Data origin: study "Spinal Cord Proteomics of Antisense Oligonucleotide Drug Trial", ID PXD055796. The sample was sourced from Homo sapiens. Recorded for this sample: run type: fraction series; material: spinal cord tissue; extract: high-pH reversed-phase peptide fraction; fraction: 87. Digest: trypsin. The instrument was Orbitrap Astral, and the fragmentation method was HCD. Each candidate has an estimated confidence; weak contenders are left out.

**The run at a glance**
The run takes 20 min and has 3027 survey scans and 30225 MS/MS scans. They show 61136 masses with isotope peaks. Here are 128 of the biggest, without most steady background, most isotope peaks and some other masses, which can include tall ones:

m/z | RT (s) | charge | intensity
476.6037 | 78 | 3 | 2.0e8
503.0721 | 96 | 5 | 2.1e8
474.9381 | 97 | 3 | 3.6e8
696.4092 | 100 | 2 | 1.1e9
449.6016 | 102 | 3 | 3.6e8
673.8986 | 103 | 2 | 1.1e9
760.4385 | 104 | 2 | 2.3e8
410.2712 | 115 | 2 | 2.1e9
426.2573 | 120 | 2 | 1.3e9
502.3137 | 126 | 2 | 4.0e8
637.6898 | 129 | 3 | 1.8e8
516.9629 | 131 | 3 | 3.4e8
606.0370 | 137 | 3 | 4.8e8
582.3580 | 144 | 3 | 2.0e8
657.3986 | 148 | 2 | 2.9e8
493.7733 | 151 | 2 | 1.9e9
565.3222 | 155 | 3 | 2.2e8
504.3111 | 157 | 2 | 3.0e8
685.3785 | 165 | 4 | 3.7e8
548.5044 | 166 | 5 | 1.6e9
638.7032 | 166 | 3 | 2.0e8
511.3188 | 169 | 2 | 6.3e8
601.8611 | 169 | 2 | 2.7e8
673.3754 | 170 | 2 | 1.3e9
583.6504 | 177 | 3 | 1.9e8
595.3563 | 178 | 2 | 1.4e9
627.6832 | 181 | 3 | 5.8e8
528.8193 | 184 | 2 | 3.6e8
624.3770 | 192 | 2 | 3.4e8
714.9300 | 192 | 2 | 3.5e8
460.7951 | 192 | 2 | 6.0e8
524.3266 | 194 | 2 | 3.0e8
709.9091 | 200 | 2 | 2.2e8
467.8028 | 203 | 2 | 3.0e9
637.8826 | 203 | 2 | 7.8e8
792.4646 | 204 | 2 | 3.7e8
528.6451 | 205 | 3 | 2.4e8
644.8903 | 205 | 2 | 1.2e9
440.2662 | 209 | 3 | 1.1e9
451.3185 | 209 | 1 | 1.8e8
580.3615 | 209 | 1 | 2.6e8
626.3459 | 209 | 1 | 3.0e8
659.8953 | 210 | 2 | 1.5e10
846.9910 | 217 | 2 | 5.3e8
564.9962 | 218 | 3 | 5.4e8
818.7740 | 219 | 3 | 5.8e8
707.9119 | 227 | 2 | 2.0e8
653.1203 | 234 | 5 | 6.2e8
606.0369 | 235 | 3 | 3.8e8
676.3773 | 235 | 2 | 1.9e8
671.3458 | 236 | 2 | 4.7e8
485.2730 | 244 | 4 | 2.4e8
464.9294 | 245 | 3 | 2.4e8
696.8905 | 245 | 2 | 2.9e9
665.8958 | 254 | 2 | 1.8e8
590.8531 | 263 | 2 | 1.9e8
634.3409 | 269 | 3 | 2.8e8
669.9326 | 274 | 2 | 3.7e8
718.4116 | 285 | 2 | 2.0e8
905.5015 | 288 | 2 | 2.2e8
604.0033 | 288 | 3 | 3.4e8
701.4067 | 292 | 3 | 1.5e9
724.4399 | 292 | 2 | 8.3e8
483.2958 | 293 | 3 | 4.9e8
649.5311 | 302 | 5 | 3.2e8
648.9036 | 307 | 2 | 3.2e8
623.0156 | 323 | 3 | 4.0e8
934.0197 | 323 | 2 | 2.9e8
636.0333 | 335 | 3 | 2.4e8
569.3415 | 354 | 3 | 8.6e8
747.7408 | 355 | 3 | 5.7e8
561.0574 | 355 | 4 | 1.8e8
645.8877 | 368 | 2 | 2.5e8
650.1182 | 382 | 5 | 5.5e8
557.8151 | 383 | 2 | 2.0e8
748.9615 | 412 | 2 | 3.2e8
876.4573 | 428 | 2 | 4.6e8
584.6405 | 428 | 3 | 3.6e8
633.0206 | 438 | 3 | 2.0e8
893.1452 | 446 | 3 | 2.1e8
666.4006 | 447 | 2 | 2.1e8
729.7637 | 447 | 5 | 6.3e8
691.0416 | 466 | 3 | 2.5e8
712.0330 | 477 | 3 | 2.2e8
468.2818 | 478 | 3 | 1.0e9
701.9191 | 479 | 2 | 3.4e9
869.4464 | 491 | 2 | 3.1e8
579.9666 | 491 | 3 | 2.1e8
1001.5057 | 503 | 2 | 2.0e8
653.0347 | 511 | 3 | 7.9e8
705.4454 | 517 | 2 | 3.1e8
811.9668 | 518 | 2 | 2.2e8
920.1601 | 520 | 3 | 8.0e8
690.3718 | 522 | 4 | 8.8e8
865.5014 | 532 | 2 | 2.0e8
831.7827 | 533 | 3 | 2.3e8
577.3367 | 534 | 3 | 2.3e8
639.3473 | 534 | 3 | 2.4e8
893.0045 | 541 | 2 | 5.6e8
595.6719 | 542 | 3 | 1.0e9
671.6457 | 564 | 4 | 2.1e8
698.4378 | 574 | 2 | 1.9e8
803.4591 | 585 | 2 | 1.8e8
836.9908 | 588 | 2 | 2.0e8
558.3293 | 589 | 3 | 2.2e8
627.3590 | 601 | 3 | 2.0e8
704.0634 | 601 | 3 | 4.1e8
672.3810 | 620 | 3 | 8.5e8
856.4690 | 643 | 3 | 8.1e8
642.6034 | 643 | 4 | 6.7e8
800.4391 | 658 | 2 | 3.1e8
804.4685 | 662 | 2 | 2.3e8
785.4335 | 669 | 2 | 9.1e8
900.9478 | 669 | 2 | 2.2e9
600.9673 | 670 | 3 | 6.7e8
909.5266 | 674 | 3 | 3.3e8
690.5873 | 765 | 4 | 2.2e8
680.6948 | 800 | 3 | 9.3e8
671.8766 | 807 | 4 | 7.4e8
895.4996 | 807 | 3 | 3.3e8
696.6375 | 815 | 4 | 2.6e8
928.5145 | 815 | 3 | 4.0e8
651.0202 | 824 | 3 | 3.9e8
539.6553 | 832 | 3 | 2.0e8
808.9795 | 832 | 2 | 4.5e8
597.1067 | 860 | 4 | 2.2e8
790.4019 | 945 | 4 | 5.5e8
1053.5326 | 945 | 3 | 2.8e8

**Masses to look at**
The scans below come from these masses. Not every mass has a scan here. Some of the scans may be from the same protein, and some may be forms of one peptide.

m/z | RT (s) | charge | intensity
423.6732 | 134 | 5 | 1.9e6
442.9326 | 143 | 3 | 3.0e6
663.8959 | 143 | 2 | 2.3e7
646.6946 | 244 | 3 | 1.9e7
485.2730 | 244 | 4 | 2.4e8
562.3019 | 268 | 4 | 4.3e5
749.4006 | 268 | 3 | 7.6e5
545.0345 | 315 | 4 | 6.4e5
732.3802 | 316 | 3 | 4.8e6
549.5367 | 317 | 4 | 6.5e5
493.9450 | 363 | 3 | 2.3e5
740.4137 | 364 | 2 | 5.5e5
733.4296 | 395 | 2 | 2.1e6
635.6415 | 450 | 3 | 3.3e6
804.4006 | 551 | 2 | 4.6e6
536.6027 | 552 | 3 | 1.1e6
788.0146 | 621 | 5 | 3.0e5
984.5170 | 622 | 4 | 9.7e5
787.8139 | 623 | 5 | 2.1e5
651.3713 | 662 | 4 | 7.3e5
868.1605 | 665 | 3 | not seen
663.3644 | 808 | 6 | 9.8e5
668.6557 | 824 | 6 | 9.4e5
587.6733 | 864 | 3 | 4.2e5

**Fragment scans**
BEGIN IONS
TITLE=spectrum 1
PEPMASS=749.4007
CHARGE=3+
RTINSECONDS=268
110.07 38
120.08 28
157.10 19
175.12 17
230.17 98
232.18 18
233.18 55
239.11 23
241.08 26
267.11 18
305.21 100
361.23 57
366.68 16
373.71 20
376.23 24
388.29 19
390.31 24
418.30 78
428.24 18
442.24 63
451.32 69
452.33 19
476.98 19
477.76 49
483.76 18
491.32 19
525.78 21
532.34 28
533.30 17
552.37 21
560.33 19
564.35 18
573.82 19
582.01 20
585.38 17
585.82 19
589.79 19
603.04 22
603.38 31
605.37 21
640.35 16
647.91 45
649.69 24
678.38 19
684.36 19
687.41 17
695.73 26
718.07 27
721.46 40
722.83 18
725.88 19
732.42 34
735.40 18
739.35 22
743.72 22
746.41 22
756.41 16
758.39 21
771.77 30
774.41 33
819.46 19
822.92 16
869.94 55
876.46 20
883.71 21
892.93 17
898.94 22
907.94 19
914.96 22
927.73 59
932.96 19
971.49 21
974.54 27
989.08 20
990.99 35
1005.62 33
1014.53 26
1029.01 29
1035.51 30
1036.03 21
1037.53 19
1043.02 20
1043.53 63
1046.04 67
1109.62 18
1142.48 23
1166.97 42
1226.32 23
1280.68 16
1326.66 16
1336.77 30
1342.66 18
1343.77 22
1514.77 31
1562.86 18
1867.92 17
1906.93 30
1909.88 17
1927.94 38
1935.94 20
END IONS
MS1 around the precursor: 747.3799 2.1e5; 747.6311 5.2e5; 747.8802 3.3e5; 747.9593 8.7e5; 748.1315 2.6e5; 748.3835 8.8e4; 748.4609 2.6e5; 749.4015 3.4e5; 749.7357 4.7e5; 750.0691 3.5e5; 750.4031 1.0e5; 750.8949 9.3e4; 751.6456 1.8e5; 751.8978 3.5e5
Proposed peptide: [+304.2071]-LGQEFEETTADNRK[+304.2071]
Match probability: 99%
Source protein: Myelin P2 protein (PMP2, P02689)
What each peak is:
mz,ion
451.32,y(1)
721.46,y(3)
361.23,y(3)(2+)
1109.62,y(7)
684.36,y(9)(2+)
1514.77,y(10)
914.96,y(13)(2+)
418.30,b(1)
603.38,b(3)
732.42,b(4)
819.46,y(4)-17
585.38,b(3)-18
390.31,a(1)
743.72,prec-17(3+)
120.08,imm. F
305.21,whole tag

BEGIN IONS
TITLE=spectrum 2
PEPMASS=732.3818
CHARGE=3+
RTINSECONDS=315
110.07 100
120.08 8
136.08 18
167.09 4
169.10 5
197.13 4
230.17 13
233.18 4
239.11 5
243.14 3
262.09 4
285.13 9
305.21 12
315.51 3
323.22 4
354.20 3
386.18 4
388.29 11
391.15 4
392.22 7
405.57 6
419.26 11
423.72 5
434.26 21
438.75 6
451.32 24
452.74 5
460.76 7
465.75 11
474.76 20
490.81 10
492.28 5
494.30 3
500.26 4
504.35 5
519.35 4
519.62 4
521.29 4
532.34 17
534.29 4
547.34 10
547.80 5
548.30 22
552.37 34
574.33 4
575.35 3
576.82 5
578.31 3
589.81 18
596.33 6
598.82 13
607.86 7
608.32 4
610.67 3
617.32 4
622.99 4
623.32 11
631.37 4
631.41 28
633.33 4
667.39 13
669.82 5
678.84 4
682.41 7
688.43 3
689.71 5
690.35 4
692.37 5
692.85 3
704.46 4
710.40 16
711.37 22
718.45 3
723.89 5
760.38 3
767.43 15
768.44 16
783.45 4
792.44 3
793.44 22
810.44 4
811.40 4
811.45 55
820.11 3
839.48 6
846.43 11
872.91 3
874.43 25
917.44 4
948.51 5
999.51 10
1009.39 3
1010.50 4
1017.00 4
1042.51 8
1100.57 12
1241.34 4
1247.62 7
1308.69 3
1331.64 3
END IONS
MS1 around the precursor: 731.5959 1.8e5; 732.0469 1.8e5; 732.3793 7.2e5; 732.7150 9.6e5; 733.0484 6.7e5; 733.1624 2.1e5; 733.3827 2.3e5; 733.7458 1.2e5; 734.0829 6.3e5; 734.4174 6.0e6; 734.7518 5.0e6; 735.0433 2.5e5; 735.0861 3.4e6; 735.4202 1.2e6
Proposed peptide: [+304.2071]-EIYTHFTC[+57.0215]ATDTK[+304.2071]
Match probability: 99%
Source protein: Guanine nucleotide-binding protein G(i) subunit alpha-2 (GNAI2, P04899) (or a close relative)
What each peak is:
mz,ion
451.32,y(1)
552.37,y(2)
667.39,y(3)
768.44,y(4)
839.48,y(5)
999.51,y(6)
500.26,y(6)(2+)
1100.57,y(7)
1247.62,y(8)
692.85,y(9)(2+)
434.26,b(1)
547.34,b(2)
710.40,b(3)
811.45,b(4)
948.51,b(5)
474.76,b(5)(2+)
548.30,b(6)(2+)
598.82,b(7)(2+)
678.84,b(8)(2+)
872.91,b(12)(2+)
793.44,b(4)-18
465.75,b(5)-18(2+)
589.81,b(7)-18(2+)
669.82,b(8)-18(2+)
519.35,a(2)
682.41,a(3)
783.45,a(4)
239.11,int. TH
262.09,int. TC[+57.0215]
285.13,int. HF
386.18,int. THF
110.07,imm. H
120.08,imm. F
136.08,imm. Y
305.21,whole tag

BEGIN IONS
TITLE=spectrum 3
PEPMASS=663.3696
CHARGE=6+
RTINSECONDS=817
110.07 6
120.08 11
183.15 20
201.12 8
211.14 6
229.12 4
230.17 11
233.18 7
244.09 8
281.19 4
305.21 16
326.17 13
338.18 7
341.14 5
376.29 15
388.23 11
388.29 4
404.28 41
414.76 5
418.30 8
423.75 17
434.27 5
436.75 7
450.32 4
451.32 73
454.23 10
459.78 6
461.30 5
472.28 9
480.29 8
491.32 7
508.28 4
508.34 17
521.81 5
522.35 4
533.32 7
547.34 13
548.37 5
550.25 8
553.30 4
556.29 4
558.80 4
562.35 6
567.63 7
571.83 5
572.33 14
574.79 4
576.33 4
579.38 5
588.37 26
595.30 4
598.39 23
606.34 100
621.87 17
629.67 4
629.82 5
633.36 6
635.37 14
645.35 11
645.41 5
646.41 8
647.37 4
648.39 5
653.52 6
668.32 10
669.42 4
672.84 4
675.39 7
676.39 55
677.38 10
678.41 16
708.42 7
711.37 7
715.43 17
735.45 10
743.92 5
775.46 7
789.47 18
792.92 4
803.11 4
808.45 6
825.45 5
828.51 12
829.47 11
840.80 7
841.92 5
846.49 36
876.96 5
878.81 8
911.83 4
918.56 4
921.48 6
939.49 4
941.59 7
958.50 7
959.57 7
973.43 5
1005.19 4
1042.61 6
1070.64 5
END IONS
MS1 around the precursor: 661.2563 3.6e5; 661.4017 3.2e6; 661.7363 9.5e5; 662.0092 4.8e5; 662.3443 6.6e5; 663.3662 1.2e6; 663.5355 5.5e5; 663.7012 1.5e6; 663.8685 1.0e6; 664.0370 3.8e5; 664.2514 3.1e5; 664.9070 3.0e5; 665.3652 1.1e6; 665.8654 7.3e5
Proposed peptide: [+304.2071]-IEEIPLDQVDIDK[+304.2071]ENEMLVTVAHFHK[+304.2071]
Match probability: 99%
Source protein: Ubiquitin carboxyl-terminal hydrolase 7 (USP7, Q93009)
What each peak is:
mz,ion
451.32,y(1)
588.37,y(2)
735.45,y(3)
436.75,y(4)(2+)
472.28,y(5)(2+)
1042.61,y(6)
521.81,y(6)(2+)
572.33,y(7)(2+)
621.87,y(8)(2+)
678.41,y(9)(2+)
743.92,y(10)(2+)
808.45,y(11)(2+)
878.81,y(17)(3+)
911.83,y(18)(3+)
418.30,b(1)
547.34,b(2)
676.39,b(3)
789.47,b(4)
921.48,y(13)-17(2+)
648.39,a(3)
326.17,int. PLD
668.32,int. PLDQVD
677.38,int. DK[+304.2071]E
110.07,imm. H
120.08,imm. F
305.21,whole tag
Another precursor seems to contribute: [+304.2071]-EVIEAIAEC[+57.0215]AFK[+304.2071], charge 3, m/z 663.37; its peaks: b(2) 533.32, y(2) 598.39, b(3) 646.41, y(3) 669.42, b(5) 846.49, y(5) 958.50, b(6) 959.57

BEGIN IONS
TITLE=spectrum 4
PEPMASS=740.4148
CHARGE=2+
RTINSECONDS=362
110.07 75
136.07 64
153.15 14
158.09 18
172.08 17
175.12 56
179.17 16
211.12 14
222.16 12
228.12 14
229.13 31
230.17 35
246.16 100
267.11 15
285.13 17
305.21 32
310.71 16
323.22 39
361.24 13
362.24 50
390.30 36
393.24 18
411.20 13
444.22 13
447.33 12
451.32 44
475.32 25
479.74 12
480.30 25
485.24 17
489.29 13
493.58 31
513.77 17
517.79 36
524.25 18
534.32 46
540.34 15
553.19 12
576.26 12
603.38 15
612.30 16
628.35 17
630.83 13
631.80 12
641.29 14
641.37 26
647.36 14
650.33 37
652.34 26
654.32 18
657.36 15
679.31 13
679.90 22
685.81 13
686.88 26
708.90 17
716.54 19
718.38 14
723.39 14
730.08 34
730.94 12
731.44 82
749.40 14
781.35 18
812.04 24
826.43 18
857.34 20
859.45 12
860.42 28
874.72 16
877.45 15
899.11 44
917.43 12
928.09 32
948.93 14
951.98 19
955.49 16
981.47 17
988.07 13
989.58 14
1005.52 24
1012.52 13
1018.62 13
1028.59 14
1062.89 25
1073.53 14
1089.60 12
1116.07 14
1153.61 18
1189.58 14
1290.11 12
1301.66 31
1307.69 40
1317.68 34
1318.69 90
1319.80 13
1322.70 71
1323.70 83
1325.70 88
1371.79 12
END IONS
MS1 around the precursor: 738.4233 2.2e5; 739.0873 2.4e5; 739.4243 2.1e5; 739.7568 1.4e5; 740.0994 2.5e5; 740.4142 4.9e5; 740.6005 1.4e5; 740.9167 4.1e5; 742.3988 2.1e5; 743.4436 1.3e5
Proposed peptide: [+304.2071]-GIQQVFGAEAR
Match probability: 99%
Source protein: GTPase IMAP family member 8 (GIMAP8, Q8ND71)
What each peak is:
mz,ion
175.12,y(1)
246.16,y(2)
650.33,y(6)
749.40,y(7)
877.45,y(8)
1005.52,y(9)
362.24,b(1)
475.32,b(2)
603.38,b(3)
731.44,b(4)
158.09,y(1)-17
229.13,y(2)-17
485.24,y(5)-18
859.45,y(8)-18
860.42,y(8)-17
447.33,a(2)

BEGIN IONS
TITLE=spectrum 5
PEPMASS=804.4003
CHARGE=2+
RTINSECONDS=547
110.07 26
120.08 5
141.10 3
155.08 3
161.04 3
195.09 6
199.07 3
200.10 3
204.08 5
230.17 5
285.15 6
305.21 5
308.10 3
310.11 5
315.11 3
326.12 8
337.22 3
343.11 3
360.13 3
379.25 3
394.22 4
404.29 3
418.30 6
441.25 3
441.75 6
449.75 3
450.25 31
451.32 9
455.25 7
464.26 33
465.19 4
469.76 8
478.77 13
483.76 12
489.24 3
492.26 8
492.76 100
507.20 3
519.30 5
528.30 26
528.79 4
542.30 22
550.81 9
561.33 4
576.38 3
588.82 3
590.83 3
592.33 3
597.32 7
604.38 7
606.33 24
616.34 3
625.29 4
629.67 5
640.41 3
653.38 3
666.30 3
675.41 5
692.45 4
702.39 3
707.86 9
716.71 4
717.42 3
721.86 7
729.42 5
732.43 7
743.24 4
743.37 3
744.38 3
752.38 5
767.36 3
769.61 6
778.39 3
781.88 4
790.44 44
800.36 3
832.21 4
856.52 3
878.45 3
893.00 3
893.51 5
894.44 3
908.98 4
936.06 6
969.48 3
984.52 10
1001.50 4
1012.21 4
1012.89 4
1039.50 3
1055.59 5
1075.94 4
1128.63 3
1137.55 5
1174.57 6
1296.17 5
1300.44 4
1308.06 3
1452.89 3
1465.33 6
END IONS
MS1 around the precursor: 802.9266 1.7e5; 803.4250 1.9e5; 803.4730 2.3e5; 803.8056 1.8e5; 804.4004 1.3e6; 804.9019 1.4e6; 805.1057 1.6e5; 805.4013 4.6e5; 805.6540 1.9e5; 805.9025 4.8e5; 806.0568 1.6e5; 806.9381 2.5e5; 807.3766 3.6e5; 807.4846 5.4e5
Proposed peptide: [+304.2071]-LWADHGVQAC[+57.0215]F
Match probability: 99%
Source protein: Guanine nucleotide-binding protein G(i) subunit alpha-2 (GNAI2, P04899)
What each peak is:
mz,ion
326.12,y(2)
418.30,b(1)
604.38,b(2)
675.41,b(3)
790.44,b(4)
464.26,b(5)(2+)
984.52,b(6)
492.76,b(6)(2+)
542.30,b(7)(2+)
606.33,b(8)(2+)
721.86,b(10)(2+)
308.10,y(2)-18
507.20,y(4)-18
455.25,b(5)-18(2+)
483.76,b(6)-18(2+)
597.32,b(8)-18(2+)
576.38,a(2)
195.09,int. HG
200.10,int. QA
285.15,int. GVQ
310.11,int. DHG
360.13,int. QAC[+57.0215]
110.07,imm. H
120.08,imm. F
305.21,whole tag

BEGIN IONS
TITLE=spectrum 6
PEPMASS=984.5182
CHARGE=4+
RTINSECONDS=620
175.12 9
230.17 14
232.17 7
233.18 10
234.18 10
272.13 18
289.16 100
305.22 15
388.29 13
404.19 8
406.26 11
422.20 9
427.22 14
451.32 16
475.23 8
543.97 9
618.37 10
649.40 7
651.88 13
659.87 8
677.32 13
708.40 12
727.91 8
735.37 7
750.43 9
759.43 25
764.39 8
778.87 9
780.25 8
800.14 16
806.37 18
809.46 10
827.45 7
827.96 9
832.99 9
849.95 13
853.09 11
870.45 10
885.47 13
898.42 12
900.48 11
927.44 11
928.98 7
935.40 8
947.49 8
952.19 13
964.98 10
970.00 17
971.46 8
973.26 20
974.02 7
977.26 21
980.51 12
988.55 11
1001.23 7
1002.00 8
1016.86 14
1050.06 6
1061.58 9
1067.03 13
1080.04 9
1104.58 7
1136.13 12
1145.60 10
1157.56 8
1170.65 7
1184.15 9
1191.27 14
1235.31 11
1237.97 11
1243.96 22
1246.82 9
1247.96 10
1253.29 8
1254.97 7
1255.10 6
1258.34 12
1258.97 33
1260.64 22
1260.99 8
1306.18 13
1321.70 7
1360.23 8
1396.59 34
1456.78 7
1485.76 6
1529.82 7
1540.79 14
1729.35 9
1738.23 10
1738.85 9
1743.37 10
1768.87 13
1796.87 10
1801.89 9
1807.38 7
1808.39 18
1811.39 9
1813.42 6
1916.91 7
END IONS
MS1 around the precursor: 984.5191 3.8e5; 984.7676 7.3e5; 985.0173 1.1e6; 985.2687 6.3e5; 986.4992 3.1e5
Proposed peptide: [+304.2071]-TESTFK[+304.2071]NTEISFK[+304.2071]LGQEFEETTADNR
Match probability: 99%
Source protein: Myelin P2 protein (PMP2, P02689)
What each peak is:
mz,ion
175.12,y(1)
289.16,y(2)
404.19,y(3)
475.23,y(4)
677.32,y(6)
806.37,y(7)
935.40,y(8)
1396.59,y(12)
406.26,b(1)
870.45,b(5)
651.88,b(6)(2+)
759.43,b(8)(2+)
809.46,b(13)(3+)
272.13,y(2)-17
1080.04,y(16)-17(2+)
750.43,b(8)-18(2+)
305.22,whole tag

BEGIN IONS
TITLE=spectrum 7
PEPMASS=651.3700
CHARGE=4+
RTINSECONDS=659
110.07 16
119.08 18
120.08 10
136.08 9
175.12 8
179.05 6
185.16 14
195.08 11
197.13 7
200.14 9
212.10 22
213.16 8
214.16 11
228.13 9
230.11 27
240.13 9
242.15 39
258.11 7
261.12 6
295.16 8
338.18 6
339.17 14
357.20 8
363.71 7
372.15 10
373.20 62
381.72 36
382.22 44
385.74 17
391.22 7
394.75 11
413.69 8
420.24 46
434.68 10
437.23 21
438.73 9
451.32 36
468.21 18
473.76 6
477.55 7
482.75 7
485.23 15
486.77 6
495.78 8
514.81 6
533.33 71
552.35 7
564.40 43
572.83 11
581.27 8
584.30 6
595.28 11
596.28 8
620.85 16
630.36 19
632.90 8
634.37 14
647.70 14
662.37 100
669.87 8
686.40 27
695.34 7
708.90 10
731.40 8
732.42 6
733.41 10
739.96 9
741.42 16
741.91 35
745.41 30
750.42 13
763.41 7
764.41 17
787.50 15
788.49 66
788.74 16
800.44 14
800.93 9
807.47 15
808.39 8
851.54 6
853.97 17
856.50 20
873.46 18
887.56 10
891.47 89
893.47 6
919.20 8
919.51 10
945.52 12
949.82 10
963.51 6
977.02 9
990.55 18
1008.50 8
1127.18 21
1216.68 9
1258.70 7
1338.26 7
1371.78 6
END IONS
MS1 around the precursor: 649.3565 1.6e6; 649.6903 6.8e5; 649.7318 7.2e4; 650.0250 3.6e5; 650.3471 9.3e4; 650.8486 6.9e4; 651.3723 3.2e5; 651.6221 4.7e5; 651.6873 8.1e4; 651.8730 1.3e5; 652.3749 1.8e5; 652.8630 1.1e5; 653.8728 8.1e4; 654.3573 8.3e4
Proposed peptide: [+304.2071]-DLETQVIQLNEQVHSLK[+304.2071]
Match probability: 99%
Source protein: Microtubule-associated protein RP/EB family member 2 (MAPRE2, Q15555)
What each peak is:
mz,ion
451.32,y(1)
564.40,y(2)
788.49,y(4)
394.75,y(4)(2+)
887.56,y(5)
572.83,y(7)(2+)
1258.70,y(8)
1371.78,y(9)
686.40,y(9)(2+)
750.42,y(10)(2+)
856.50,y(12)(2+)
647.70,y(14)(3+)
420.24,b(1)
533.33,b(2)
662.37,b(3)
763.41,b(4)
891.47,b(5)
990.55,b(6)
385.74,y(4)-18(2+)
620.85,y(8)-18(2+)
741.42,y(10)-18(2+)
741.91,y(10)-17(2+)
745.41,b(4)-18
873.46,b(5)-18
634.37,a(3)
185.16,int. VI-28
200.14,int. QV-28
213.16,int. VI
228.13,int. QV
242.15,int. IQ
258.11,int. EQ
338.18,int. HSL
372.15,int. NEQ
485.23,int. QLNE
110.07,imm. H

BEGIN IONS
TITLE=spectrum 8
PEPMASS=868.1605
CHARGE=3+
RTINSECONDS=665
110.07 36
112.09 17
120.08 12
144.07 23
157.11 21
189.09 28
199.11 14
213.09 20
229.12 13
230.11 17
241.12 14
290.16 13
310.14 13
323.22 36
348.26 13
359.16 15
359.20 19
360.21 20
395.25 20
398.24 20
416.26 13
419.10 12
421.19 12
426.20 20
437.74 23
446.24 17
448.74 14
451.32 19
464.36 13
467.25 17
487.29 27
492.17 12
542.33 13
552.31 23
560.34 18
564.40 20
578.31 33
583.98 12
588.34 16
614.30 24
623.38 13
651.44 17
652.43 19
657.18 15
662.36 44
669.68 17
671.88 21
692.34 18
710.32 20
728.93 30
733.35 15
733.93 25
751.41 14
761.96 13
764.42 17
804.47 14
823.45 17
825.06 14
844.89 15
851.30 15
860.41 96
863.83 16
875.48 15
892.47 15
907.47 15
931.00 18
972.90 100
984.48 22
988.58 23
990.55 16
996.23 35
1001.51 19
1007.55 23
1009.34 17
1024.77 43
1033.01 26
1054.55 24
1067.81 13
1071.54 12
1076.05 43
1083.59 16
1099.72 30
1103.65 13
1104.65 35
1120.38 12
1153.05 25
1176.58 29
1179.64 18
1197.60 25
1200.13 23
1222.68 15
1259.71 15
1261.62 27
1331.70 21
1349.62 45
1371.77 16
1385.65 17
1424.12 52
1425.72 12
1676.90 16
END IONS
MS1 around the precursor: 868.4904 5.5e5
The same neutral mass as scan 7, at another charge and at about the same time. The peaks in common include that scan's b(3), b(6), y(1), y(2) and y(9).
Proposed peptide: [+304.2071]-DLETQVIQLNEQVHSLK[+304.2071]
Match probability: 90%
Source protein: Microtubule-associated protein RP/EB family member 2 (MAPRE2, Q15555)
What each peak is:
mz,ion
451.32,y(1)
564.40,y(2)
651.44,y(3)
1371.77,y(9)
662.36,b(3)
990.55,b(6)
1103.65,b(7)
1083.59,y(16)-17(2+)
110.07,imm. H

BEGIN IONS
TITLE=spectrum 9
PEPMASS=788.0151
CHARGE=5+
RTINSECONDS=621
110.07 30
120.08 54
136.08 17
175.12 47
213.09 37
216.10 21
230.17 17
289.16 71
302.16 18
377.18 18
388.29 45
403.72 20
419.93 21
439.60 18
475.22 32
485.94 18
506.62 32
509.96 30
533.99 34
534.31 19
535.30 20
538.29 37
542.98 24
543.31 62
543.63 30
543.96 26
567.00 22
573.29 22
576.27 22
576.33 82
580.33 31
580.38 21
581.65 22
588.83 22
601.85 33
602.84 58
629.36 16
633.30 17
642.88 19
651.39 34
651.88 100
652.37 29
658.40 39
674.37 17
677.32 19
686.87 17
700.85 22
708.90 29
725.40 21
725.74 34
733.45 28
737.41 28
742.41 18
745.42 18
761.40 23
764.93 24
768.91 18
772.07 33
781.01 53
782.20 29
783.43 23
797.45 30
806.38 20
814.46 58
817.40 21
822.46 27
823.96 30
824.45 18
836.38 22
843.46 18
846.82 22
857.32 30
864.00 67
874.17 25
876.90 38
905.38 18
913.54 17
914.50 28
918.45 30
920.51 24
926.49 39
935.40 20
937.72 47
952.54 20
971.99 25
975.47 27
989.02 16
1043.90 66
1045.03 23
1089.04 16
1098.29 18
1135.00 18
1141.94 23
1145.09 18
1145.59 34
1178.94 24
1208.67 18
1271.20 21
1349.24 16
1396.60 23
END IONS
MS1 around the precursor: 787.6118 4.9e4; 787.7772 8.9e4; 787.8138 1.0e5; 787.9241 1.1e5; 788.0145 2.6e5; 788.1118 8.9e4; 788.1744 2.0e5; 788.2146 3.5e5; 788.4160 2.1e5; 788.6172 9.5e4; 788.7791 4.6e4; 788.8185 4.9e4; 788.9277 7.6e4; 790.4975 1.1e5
Proposed peptide: [+304.2071]-TESTFK[+304.2071]NTEISFK[+304.2071]LGQEFEETTADNR as its M+1 isotope
Match probability: 99%
Source protein: Myelin P2 protein (PMP2, P02689)
What each peak is:
mz,ion
175.12,y(1)
289.16,y(2)
475.22,y(4)
576.27,y(5)
677.32,y(6)
935.40,y(8)
1396.60,y(12)
1045.03,y(15)(2+)
1145.09,y(17)(2+)
535.30,b(2)
651.88,b(6)(2+)
708.90,b(7)(2+)
823.96,b(9)(2+)
1043.90,b(19)(3+)
642.88,b(6)-18(2+)
989.02,b(12)-17(2+)
120.08,imm. F
1145.59,y(17)(2+) M+1

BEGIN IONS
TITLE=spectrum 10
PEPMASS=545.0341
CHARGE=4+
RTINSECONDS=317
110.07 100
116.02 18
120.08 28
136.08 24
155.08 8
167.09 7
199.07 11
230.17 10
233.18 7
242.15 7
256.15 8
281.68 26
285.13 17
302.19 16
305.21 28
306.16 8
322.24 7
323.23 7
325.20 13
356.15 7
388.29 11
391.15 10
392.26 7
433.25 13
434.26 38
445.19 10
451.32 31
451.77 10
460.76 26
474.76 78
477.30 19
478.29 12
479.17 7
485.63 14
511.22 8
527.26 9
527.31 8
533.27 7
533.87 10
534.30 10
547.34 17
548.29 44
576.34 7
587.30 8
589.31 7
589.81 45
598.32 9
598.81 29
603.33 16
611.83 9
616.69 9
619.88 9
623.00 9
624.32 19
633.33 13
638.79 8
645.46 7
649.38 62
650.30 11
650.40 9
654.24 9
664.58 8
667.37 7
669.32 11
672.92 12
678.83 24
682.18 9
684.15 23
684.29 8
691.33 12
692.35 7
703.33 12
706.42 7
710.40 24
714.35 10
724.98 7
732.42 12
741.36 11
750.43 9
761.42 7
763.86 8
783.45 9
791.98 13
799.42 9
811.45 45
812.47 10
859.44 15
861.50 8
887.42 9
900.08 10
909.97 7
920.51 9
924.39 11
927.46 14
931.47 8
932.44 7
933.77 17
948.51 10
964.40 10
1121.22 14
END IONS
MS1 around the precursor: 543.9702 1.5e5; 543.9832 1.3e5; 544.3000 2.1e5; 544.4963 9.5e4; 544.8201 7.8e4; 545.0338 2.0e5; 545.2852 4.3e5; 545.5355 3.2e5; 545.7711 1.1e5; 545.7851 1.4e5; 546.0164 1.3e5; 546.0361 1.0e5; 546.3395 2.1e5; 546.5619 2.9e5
Relative to scan 2, this peptide measures about 18.02 Da lighter. Recurring here: scan 2's b(3), b(4), b(5), b(5)(2+), b(6)(2+), b(7)(2+), b(8)(2+) and y(1). Moved by the same mass: scan 2's y(3) to 649.38, y(4) to 750.43.
Proposed peptide: [+304.2071]-EIYTHFTC[+57.0215]ATDT[-18.0106]K[+304.2071]
Match probability: 50%
Alternatives: [+304.2071]-EIYTHFTC[+57.0215]ATD[-18.0106]TK[+304.2071] (confidence 35%); anything else (confidence 15%)
Source protein: Guanine nucleotide-binding protein G(i) subunit alpha-2 (GNAI2, P04899) (or a close relative)
What each peak is for the first candidate:
mz,ion
451.32,y(1)
649.38,y(3)
325.20,y(3)(2+)
750.43,y(4)
434.26,b(1)
547.34,b(2)
710.40,b(3)
811.45,b(4)
948.51,b(5)
474.76,b(5)(2+)
548.29,b(6)(2+)
598.81,b(7)(2+)
678.83,b(8)(2+)
714.35,b(9)(2+)
732.42,y(4)-18
533.27,y(7)-17(2+)
589.81,b(7)-18(2+)
783.45,a(4)
920.51,a(5)
199.07,int. DT[-18.0106]
285.13,int. HF
110.07,imm. H
120.08,imm. F
136.08,imm. Y
305.21,whole tag

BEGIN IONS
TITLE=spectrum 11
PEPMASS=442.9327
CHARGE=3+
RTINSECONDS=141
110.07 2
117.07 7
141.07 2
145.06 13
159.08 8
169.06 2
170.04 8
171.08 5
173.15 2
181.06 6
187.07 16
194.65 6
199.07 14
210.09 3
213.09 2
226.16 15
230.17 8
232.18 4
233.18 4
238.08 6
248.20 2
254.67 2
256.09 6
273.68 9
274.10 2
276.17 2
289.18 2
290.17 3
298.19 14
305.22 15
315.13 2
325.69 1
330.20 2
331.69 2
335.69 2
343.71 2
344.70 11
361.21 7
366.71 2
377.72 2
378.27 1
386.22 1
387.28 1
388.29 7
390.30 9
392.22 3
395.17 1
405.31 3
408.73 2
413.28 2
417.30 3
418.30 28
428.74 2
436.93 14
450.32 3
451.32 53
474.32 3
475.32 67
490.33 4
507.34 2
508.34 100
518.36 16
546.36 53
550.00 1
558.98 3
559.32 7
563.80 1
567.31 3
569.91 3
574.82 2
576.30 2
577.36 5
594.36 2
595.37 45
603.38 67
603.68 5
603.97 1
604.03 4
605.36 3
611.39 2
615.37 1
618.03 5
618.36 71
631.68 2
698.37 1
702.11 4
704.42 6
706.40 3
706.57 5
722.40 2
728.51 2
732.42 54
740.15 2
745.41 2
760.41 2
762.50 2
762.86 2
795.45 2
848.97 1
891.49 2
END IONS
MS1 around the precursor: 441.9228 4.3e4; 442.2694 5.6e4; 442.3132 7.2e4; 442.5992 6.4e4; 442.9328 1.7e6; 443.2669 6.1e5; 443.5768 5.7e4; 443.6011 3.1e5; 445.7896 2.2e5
Proposed peptide: [+304.2071]-LGAGESGK[+304.2071]
Match probability: 99%
Source protein: Guanine nucleotide-binding protein G(i) subunit alpha-2 (GNAI2, P04899) (or a close relative)
What each peak is:
mz,ion
451.32,y(1)
226.16,y(1)(2+)
508.34,y(2)
254.67,y(2)(2+)
595.37,y(3)
298.19,y(3)(2+)
418.30,b(1)
475.32,b(2)
546.36,b(3)
603.38,b(4)
732.42,b(5)
577.36,y(3)-18
289.18,y(3)-18(2+)
706.40,y(4)-18
891.49,y(7)-18
390.30,a(1)
518.36,a(3)
704.42,a(5)
436.93,prec-18(3+)
117.07,int. SG-28
145.06,int. SG
159.08,int. GE-28
169.06,int. GE-18
187.07,int. GE
256.09,int. GES-18
274.10,int. GES
315.13,int. GAGE
305.22,whole tag

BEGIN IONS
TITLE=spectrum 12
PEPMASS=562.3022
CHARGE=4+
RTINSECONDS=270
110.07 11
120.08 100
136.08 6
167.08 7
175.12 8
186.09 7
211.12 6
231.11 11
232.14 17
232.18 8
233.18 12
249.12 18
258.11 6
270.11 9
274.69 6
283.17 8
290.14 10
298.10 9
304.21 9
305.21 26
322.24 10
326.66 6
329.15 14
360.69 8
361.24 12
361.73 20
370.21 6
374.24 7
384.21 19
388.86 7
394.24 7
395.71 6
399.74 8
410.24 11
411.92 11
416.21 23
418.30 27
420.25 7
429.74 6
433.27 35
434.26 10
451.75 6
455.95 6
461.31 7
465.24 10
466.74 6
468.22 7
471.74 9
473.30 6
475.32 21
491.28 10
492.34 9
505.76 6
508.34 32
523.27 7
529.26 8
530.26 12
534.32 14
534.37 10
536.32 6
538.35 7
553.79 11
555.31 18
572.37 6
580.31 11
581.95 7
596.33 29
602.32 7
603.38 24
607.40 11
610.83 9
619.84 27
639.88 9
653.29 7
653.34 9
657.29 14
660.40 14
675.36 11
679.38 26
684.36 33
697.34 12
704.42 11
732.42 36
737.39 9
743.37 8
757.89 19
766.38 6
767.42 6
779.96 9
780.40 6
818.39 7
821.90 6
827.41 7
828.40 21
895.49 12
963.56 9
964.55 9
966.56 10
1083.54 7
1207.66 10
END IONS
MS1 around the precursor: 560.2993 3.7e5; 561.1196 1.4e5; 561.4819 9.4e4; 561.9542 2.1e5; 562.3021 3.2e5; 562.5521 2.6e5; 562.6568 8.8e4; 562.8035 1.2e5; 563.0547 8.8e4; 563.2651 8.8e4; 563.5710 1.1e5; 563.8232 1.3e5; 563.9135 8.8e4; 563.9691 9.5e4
Same neutral mass as scan 1, at another charge and at about the same time. Shared peaks include that scan's b(1), b(3), b(4), y(3)(2+) and y(9)(2+).
Proposed peptide: [+304.2071]-LGQEFEETTADNRK[+304.2071]
Match probability: 99%
Source protein: Myelin P2 protein (PMP2, P02689)
What each peak is:
mz,ion
361.24,y(3)(2+)
555.31,y(7)(2+)
619.84,y(8)(2+)
684.36,y(9)(2+)
757.89,y(10)(2+)
418.30,b(1)
475.32,b(2)
603.38,b(3)
732.42,b(4)
704.42,y(3)-17
410.24,y(4)-17(2+)
610.83,y(8)-18(2+)
675.36,y(9)-18(2+)
120.08,imm. F
305.21,whole tag

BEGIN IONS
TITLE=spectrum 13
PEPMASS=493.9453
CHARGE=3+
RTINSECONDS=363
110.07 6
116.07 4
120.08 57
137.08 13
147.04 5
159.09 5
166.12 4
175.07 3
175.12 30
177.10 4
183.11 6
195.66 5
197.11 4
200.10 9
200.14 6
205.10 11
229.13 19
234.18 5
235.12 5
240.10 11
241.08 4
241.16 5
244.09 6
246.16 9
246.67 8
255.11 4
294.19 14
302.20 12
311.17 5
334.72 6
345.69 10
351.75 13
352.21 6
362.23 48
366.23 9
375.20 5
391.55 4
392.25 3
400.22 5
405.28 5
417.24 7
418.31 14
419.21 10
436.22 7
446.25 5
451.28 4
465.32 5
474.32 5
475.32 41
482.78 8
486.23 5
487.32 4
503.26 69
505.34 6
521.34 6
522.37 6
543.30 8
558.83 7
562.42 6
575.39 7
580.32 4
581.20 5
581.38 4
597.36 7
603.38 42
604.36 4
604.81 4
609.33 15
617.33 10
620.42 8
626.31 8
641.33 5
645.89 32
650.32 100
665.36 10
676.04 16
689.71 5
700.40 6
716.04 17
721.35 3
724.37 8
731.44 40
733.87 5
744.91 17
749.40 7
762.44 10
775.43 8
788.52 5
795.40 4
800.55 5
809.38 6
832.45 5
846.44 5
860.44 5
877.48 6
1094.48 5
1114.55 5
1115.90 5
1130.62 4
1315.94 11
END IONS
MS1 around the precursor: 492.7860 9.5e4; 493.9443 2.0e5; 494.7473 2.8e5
Same neutral mass as scan 4, at another charge and at about the same time. The peaks in common include scan 4's b(1), b(2), b(3), b(4), y(1), y(2), y(6) and y(7).
Proposed peptide: [+304.2071]-GIQQVFGAEAR
Match probability: 99%
Source protein: GTPase IMAP family member 8 (GIMAP8, Q8ND71)
What each peak is:
mz,ion
175.12,y(1)
246.16,y(2)
375.20,y(3)
503.26,y(5)
650.32,y(6)
749.40,y(7)
362.23,b(1)
475.32,b(2)
603.38,b(3)
731.44,b(4)
229.13,y(2)-17
486.23,y(5)-17
575.39,a(3)
177.10,int. FG-28
205.10,int. FG
120.08,imm. F

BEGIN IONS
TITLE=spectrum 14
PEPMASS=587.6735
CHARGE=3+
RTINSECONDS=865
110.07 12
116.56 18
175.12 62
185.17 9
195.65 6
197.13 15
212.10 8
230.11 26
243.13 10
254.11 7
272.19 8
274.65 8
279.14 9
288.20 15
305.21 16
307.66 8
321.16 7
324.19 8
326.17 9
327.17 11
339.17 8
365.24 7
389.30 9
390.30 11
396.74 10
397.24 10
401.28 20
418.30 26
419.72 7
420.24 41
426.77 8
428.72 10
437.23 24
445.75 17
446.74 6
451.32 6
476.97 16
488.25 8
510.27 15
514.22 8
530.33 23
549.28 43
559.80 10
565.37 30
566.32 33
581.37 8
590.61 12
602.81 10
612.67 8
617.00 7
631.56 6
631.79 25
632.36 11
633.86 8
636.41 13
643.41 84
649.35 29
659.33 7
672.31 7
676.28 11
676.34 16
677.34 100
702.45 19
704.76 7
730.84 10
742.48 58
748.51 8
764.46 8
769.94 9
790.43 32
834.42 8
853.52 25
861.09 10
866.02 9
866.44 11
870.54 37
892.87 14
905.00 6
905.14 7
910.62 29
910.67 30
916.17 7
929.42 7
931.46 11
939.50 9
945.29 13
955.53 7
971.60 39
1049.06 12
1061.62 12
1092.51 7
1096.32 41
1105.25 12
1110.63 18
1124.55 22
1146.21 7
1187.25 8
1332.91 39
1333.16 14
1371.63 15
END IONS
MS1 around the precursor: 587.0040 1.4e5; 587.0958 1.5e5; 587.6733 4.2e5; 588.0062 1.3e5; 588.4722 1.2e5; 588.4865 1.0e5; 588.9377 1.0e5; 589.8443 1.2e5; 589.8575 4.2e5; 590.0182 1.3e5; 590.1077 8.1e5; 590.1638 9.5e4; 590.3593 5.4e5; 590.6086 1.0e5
Proposed peptide: [+304.2071]-DEQITQVLELLR
Match probability: 99%
Source protein: GTPase IMAP family member 8 (GIMAP8, Q8ND71)
What each peak is:
mz,ion
175.12,y(1)
288.20,y(2)
401.28,y(3)
530.33,y(4)
643.41,y(5)
742.48,y(6)
870.54,y(7)
971.60,y(8)
420.24,b(1)
549.28,b(2)
677.34,b(3)
790.43,b(4)
853.52,y(7)-17
426.77,y(7)-18(2+)
659.33,b(3)-18
649.35,a(3)
305.21,whole tag

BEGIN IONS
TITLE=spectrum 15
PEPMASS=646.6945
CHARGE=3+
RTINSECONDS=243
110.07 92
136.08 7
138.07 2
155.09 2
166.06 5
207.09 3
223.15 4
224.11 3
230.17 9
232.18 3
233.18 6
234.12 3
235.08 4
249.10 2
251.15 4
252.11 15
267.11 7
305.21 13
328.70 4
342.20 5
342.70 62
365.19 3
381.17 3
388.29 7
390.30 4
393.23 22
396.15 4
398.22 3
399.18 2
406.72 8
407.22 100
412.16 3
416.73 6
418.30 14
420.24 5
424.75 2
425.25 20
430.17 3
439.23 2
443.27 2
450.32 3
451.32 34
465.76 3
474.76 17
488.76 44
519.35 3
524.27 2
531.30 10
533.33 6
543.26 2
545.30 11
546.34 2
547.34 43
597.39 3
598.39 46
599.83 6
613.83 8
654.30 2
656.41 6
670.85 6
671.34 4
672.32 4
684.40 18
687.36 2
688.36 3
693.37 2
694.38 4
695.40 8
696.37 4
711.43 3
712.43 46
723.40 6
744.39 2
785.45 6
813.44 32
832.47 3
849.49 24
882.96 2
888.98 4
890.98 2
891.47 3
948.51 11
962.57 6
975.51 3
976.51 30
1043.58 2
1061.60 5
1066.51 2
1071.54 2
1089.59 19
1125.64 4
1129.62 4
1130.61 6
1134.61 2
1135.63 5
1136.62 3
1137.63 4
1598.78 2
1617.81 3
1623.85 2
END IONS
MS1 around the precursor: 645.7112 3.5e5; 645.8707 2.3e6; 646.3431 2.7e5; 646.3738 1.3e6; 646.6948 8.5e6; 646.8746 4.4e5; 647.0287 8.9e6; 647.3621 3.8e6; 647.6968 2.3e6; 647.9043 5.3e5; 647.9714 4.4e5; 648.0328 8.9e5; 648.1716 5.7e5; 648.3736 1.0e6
Proposed peptide: [+304.2071]-LEHEYIHNFK[+304.2071]
Match probability: 99%
Source protein: Microtubule-associated protein RP/EB family member 2 (MAPRE2, Q15555) (or a close relative)
What each peak is:
mz,ion
451.32,y(1)
598.39,y(2)
712.43,y(3)
849.49,y(4)
425.25,y(4)(2+)
962.57,y(5)
1125.64,y(6)
696.37,y(8)(2+)
418.30,b(1)
547.34,b(2)
684.40,b(3)
342.70,b(3)(2+)
813.44,b(4)
407.22,b(4)(2+)
976.51,b(5)
488.76,b(5)(2+)
1089.59,b(6)
545.30,b(6)(2+)
613.83,b(7)(2+)
670.85,b(8)(2+)
744.39,b(9)(2+)
695.40,y(3)-17
832.47,y(4)-17
416.73,y(4)-17(2+)
398.22,b(4)-18(2+)
390.30,a(1)
519.35,a(2)
656.41,a(3)
785.45,a(4)
948.51,a(5)
223.15,int. IH-28
224.11,int. HN-28
249.10,int. EH-18
251.15,int. IH
252.11,int. HN
267.11,int. EH
365.19,int. IHN
396.15,int. EHE
399.18,int. HNF
412.16,int. HEY-18
430.17,int. HEY
543.26,int. HEYI
110.07,imm. H
136.08,imm. Y
305.21,whole tag

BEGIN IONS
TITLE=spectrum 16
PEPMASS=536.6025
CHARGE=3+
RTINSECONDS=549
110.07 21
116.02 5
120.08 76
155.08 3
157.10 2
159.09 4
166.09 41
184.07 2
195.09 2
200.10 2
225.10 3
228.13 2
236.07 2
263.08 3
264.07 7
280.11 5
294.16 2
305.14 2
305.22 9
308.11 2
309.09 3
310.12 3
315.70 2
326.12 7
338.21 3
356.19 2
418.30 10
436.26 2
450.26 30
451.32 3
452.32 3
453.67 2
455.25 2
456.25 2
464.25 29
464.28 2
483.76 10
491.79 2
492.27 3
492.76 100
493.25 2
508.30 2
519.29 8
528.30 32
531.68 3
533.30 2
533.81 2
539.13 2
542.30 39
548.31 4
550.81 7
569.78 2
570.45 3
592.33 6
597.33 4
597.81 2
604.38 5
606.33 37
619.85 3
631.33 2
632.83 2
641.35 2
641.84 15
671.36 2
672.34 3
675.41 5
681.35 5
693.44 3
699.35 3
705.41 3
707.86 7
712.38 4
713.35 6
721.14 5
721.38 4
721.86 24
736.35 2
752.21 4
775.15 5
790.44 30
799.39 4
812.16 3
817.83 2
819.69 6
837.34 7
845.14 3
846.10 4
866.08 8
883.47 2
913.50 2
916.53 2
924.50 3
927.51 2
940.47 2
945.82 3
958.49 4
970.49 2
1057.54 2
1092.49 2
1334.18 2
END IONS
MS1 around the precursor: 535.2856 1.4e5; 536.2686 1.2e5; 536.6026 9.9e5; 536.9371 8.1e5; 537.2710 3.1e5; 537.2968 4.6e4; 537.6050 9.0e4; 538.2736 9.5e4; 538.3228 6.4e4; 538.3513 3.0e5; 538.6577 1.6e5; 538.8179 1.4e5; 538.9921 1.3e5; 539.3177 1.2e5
The same neutral mass as scan 5, in a different charge state and at about the same time. Recurring here: that scan's b(3), b(4), b(5)(2+), b(6)(2+), b(7)(2+), b(8)(2+), b(10)(2+) and y(2).
Proposed peptide: [+304.2071]-LWADHGVQAC[+57.0215]F
Match probability: 99%
Source protein: Guanine nucleotide-binding protein G(i) subunit alpha-2 (GNAI2, P04899)
What each peak is:
mz,ion
166.09,y(1)
326.12,y(2)
418.30,b(1)
604.38,b(2)
675.41,b(3)
790.44,b(4)
927.51,b(5)
464.25,b(5)(2+)
492.76,b(6)(2+)
542.30,b(7)(2+)
606.33,b(8)(2+)
641.84,b(9)(2+)
721.86,b(10)(2+)
308.11,y(2)-18
455.25,b(5)-18(2+)
483.76,b(6)-18(2+)
533.30,b(7)-18(2+)
597.33,b(8)-18(2+)
597.81,b(8)-17(2+)
632.83,b(9)-18(2+)
713.35,b(10)-17(2+)
157.10,int. GV
195.09,int. HG
200.10,int. QA
228.13,int. VQ
294.16,int. HGV
310.12,int. DHG
356.19,int. GVQA
110.07,imm. H
120.08,imm. F
159.09,imm. W
305.22,whole tag

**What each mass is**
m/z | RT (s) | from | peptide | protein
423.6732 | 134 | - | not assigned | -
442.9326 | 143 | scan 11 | [+304.2071]-LGAGESGK[+304.2071] | GNAI2 (or a close relative)
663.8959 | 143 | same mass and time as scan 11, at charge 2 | [+304.2071]-LGAGESGK[+304.2071] | GNAI2 (or a close relative)
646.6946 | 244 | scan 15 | [+304.2071]-LEHEYIHNFK[+304.2071] | MAPRE2 (or a close relative)
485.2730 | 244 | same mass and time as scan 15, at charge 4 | [+304.2071]-LEHEYIHNFK[+304.2071] | MAPRE2 (or a close relative)
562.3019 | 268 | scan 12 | [+304.2071]-LGQEFEETTADNRK[+304.2071] | PMP2
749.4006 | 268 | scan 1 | [+304.2071]-LGQEFEETTADNRK[+304.2071] | PMP2
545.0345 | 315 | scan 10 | [+304.2071]-EIYTHFTC[+57.0215]ATDT[-18.0106]K[+304.2071] (site uncertain) | GNAI2 (or a close relative)
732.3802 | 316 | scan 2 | [+304.2071]-EIYTHFTC[+57.0215]ATDTK[+304.2071] | GNAI2 (or a close relative)
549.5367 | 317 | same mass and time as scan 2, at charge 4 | [+304.2071]-EIYTHFTC[+57.0215]ATDTK[+304.2071] | GNAI2 (or a close relative)
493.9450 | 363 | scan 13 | [+304.2071]-GIQQVFGAEAR | GIMAP8
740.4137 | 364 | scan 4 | [+304.2071]-GIQQVFGAEAR | GIMAP8
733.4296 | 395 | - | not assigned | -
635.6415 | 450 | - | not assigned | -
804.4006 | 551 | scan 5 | [+304.2071]-LWADHGVQAC[+57.0215]F | GNAI2
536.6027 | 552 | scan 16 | [+304.2071]-LWADHGVQAC[+57.0215]F | GNAI2
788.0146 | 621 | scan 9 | [+304.2071]-TESTFK[+304.2071]NTEISFK[+304.2071]LGQEFEETTADNR as its M+1 isotope | PMP2
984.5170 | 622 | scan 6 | [+304.2071]-TESTFK[+304.2071]NTEISFK[+304.2071]LGQEFEETTADNR | PMP2
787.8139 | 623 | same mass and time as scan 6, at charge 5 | [+304.2071]-TESTFK[+304.2071]NTEISFK[+304.2071]LGQEFEETTADNR | PMP2
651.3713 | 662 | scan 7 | [+304.2071]-DLETQVIQLNEQVHSLK[+304.2071] | MAPRE2
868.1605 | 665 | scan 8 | [+304.2071]-DLETQVIQLNEQVHSLK[+304.2071] | MAPRE2
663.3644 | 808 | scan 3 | [+304.2071]-IEEIPLDQVDIDK[+304.2071]ENEMLVTVAHFHK[+304.2071] | USP7
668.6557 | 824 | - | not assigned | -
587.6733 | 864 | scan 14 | [+304.2071]-DEQITQVLELLR | GIMAP8

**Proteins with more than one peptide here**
- Scans 1, 6, 9 and 12: 2 peptides of Myelin P2 protein (PMP2, P02689). These scans cover residues 54-80 of its 132 residues.
- Scans 2, 5, 10, 11 and 16: 3 peptides of Guanine nucleotide-binding protein G(i) subunit alpha-2 (GNAI2, P04899). These scans cover residues 39-46, 131-141 and 319-331 of its 355 residues. 2 of the peptides could also come from a close relative.
- Scans 4, 13 and 14: 2 peptides of GTPase IMAP family member 8 (GIMAP8, Q8ND71). These scans cover residues 116-126 and 176-187 of its 665 residues.
- Scans 7, 8 and 15: 2 peptides of Microtubule-associated protein RP/EB family member 2 (MAPRE2, Q15555). These scans cover residues 110-119 and 239-255 of its 327 residues. 1 of the peptides could also come from a close relative.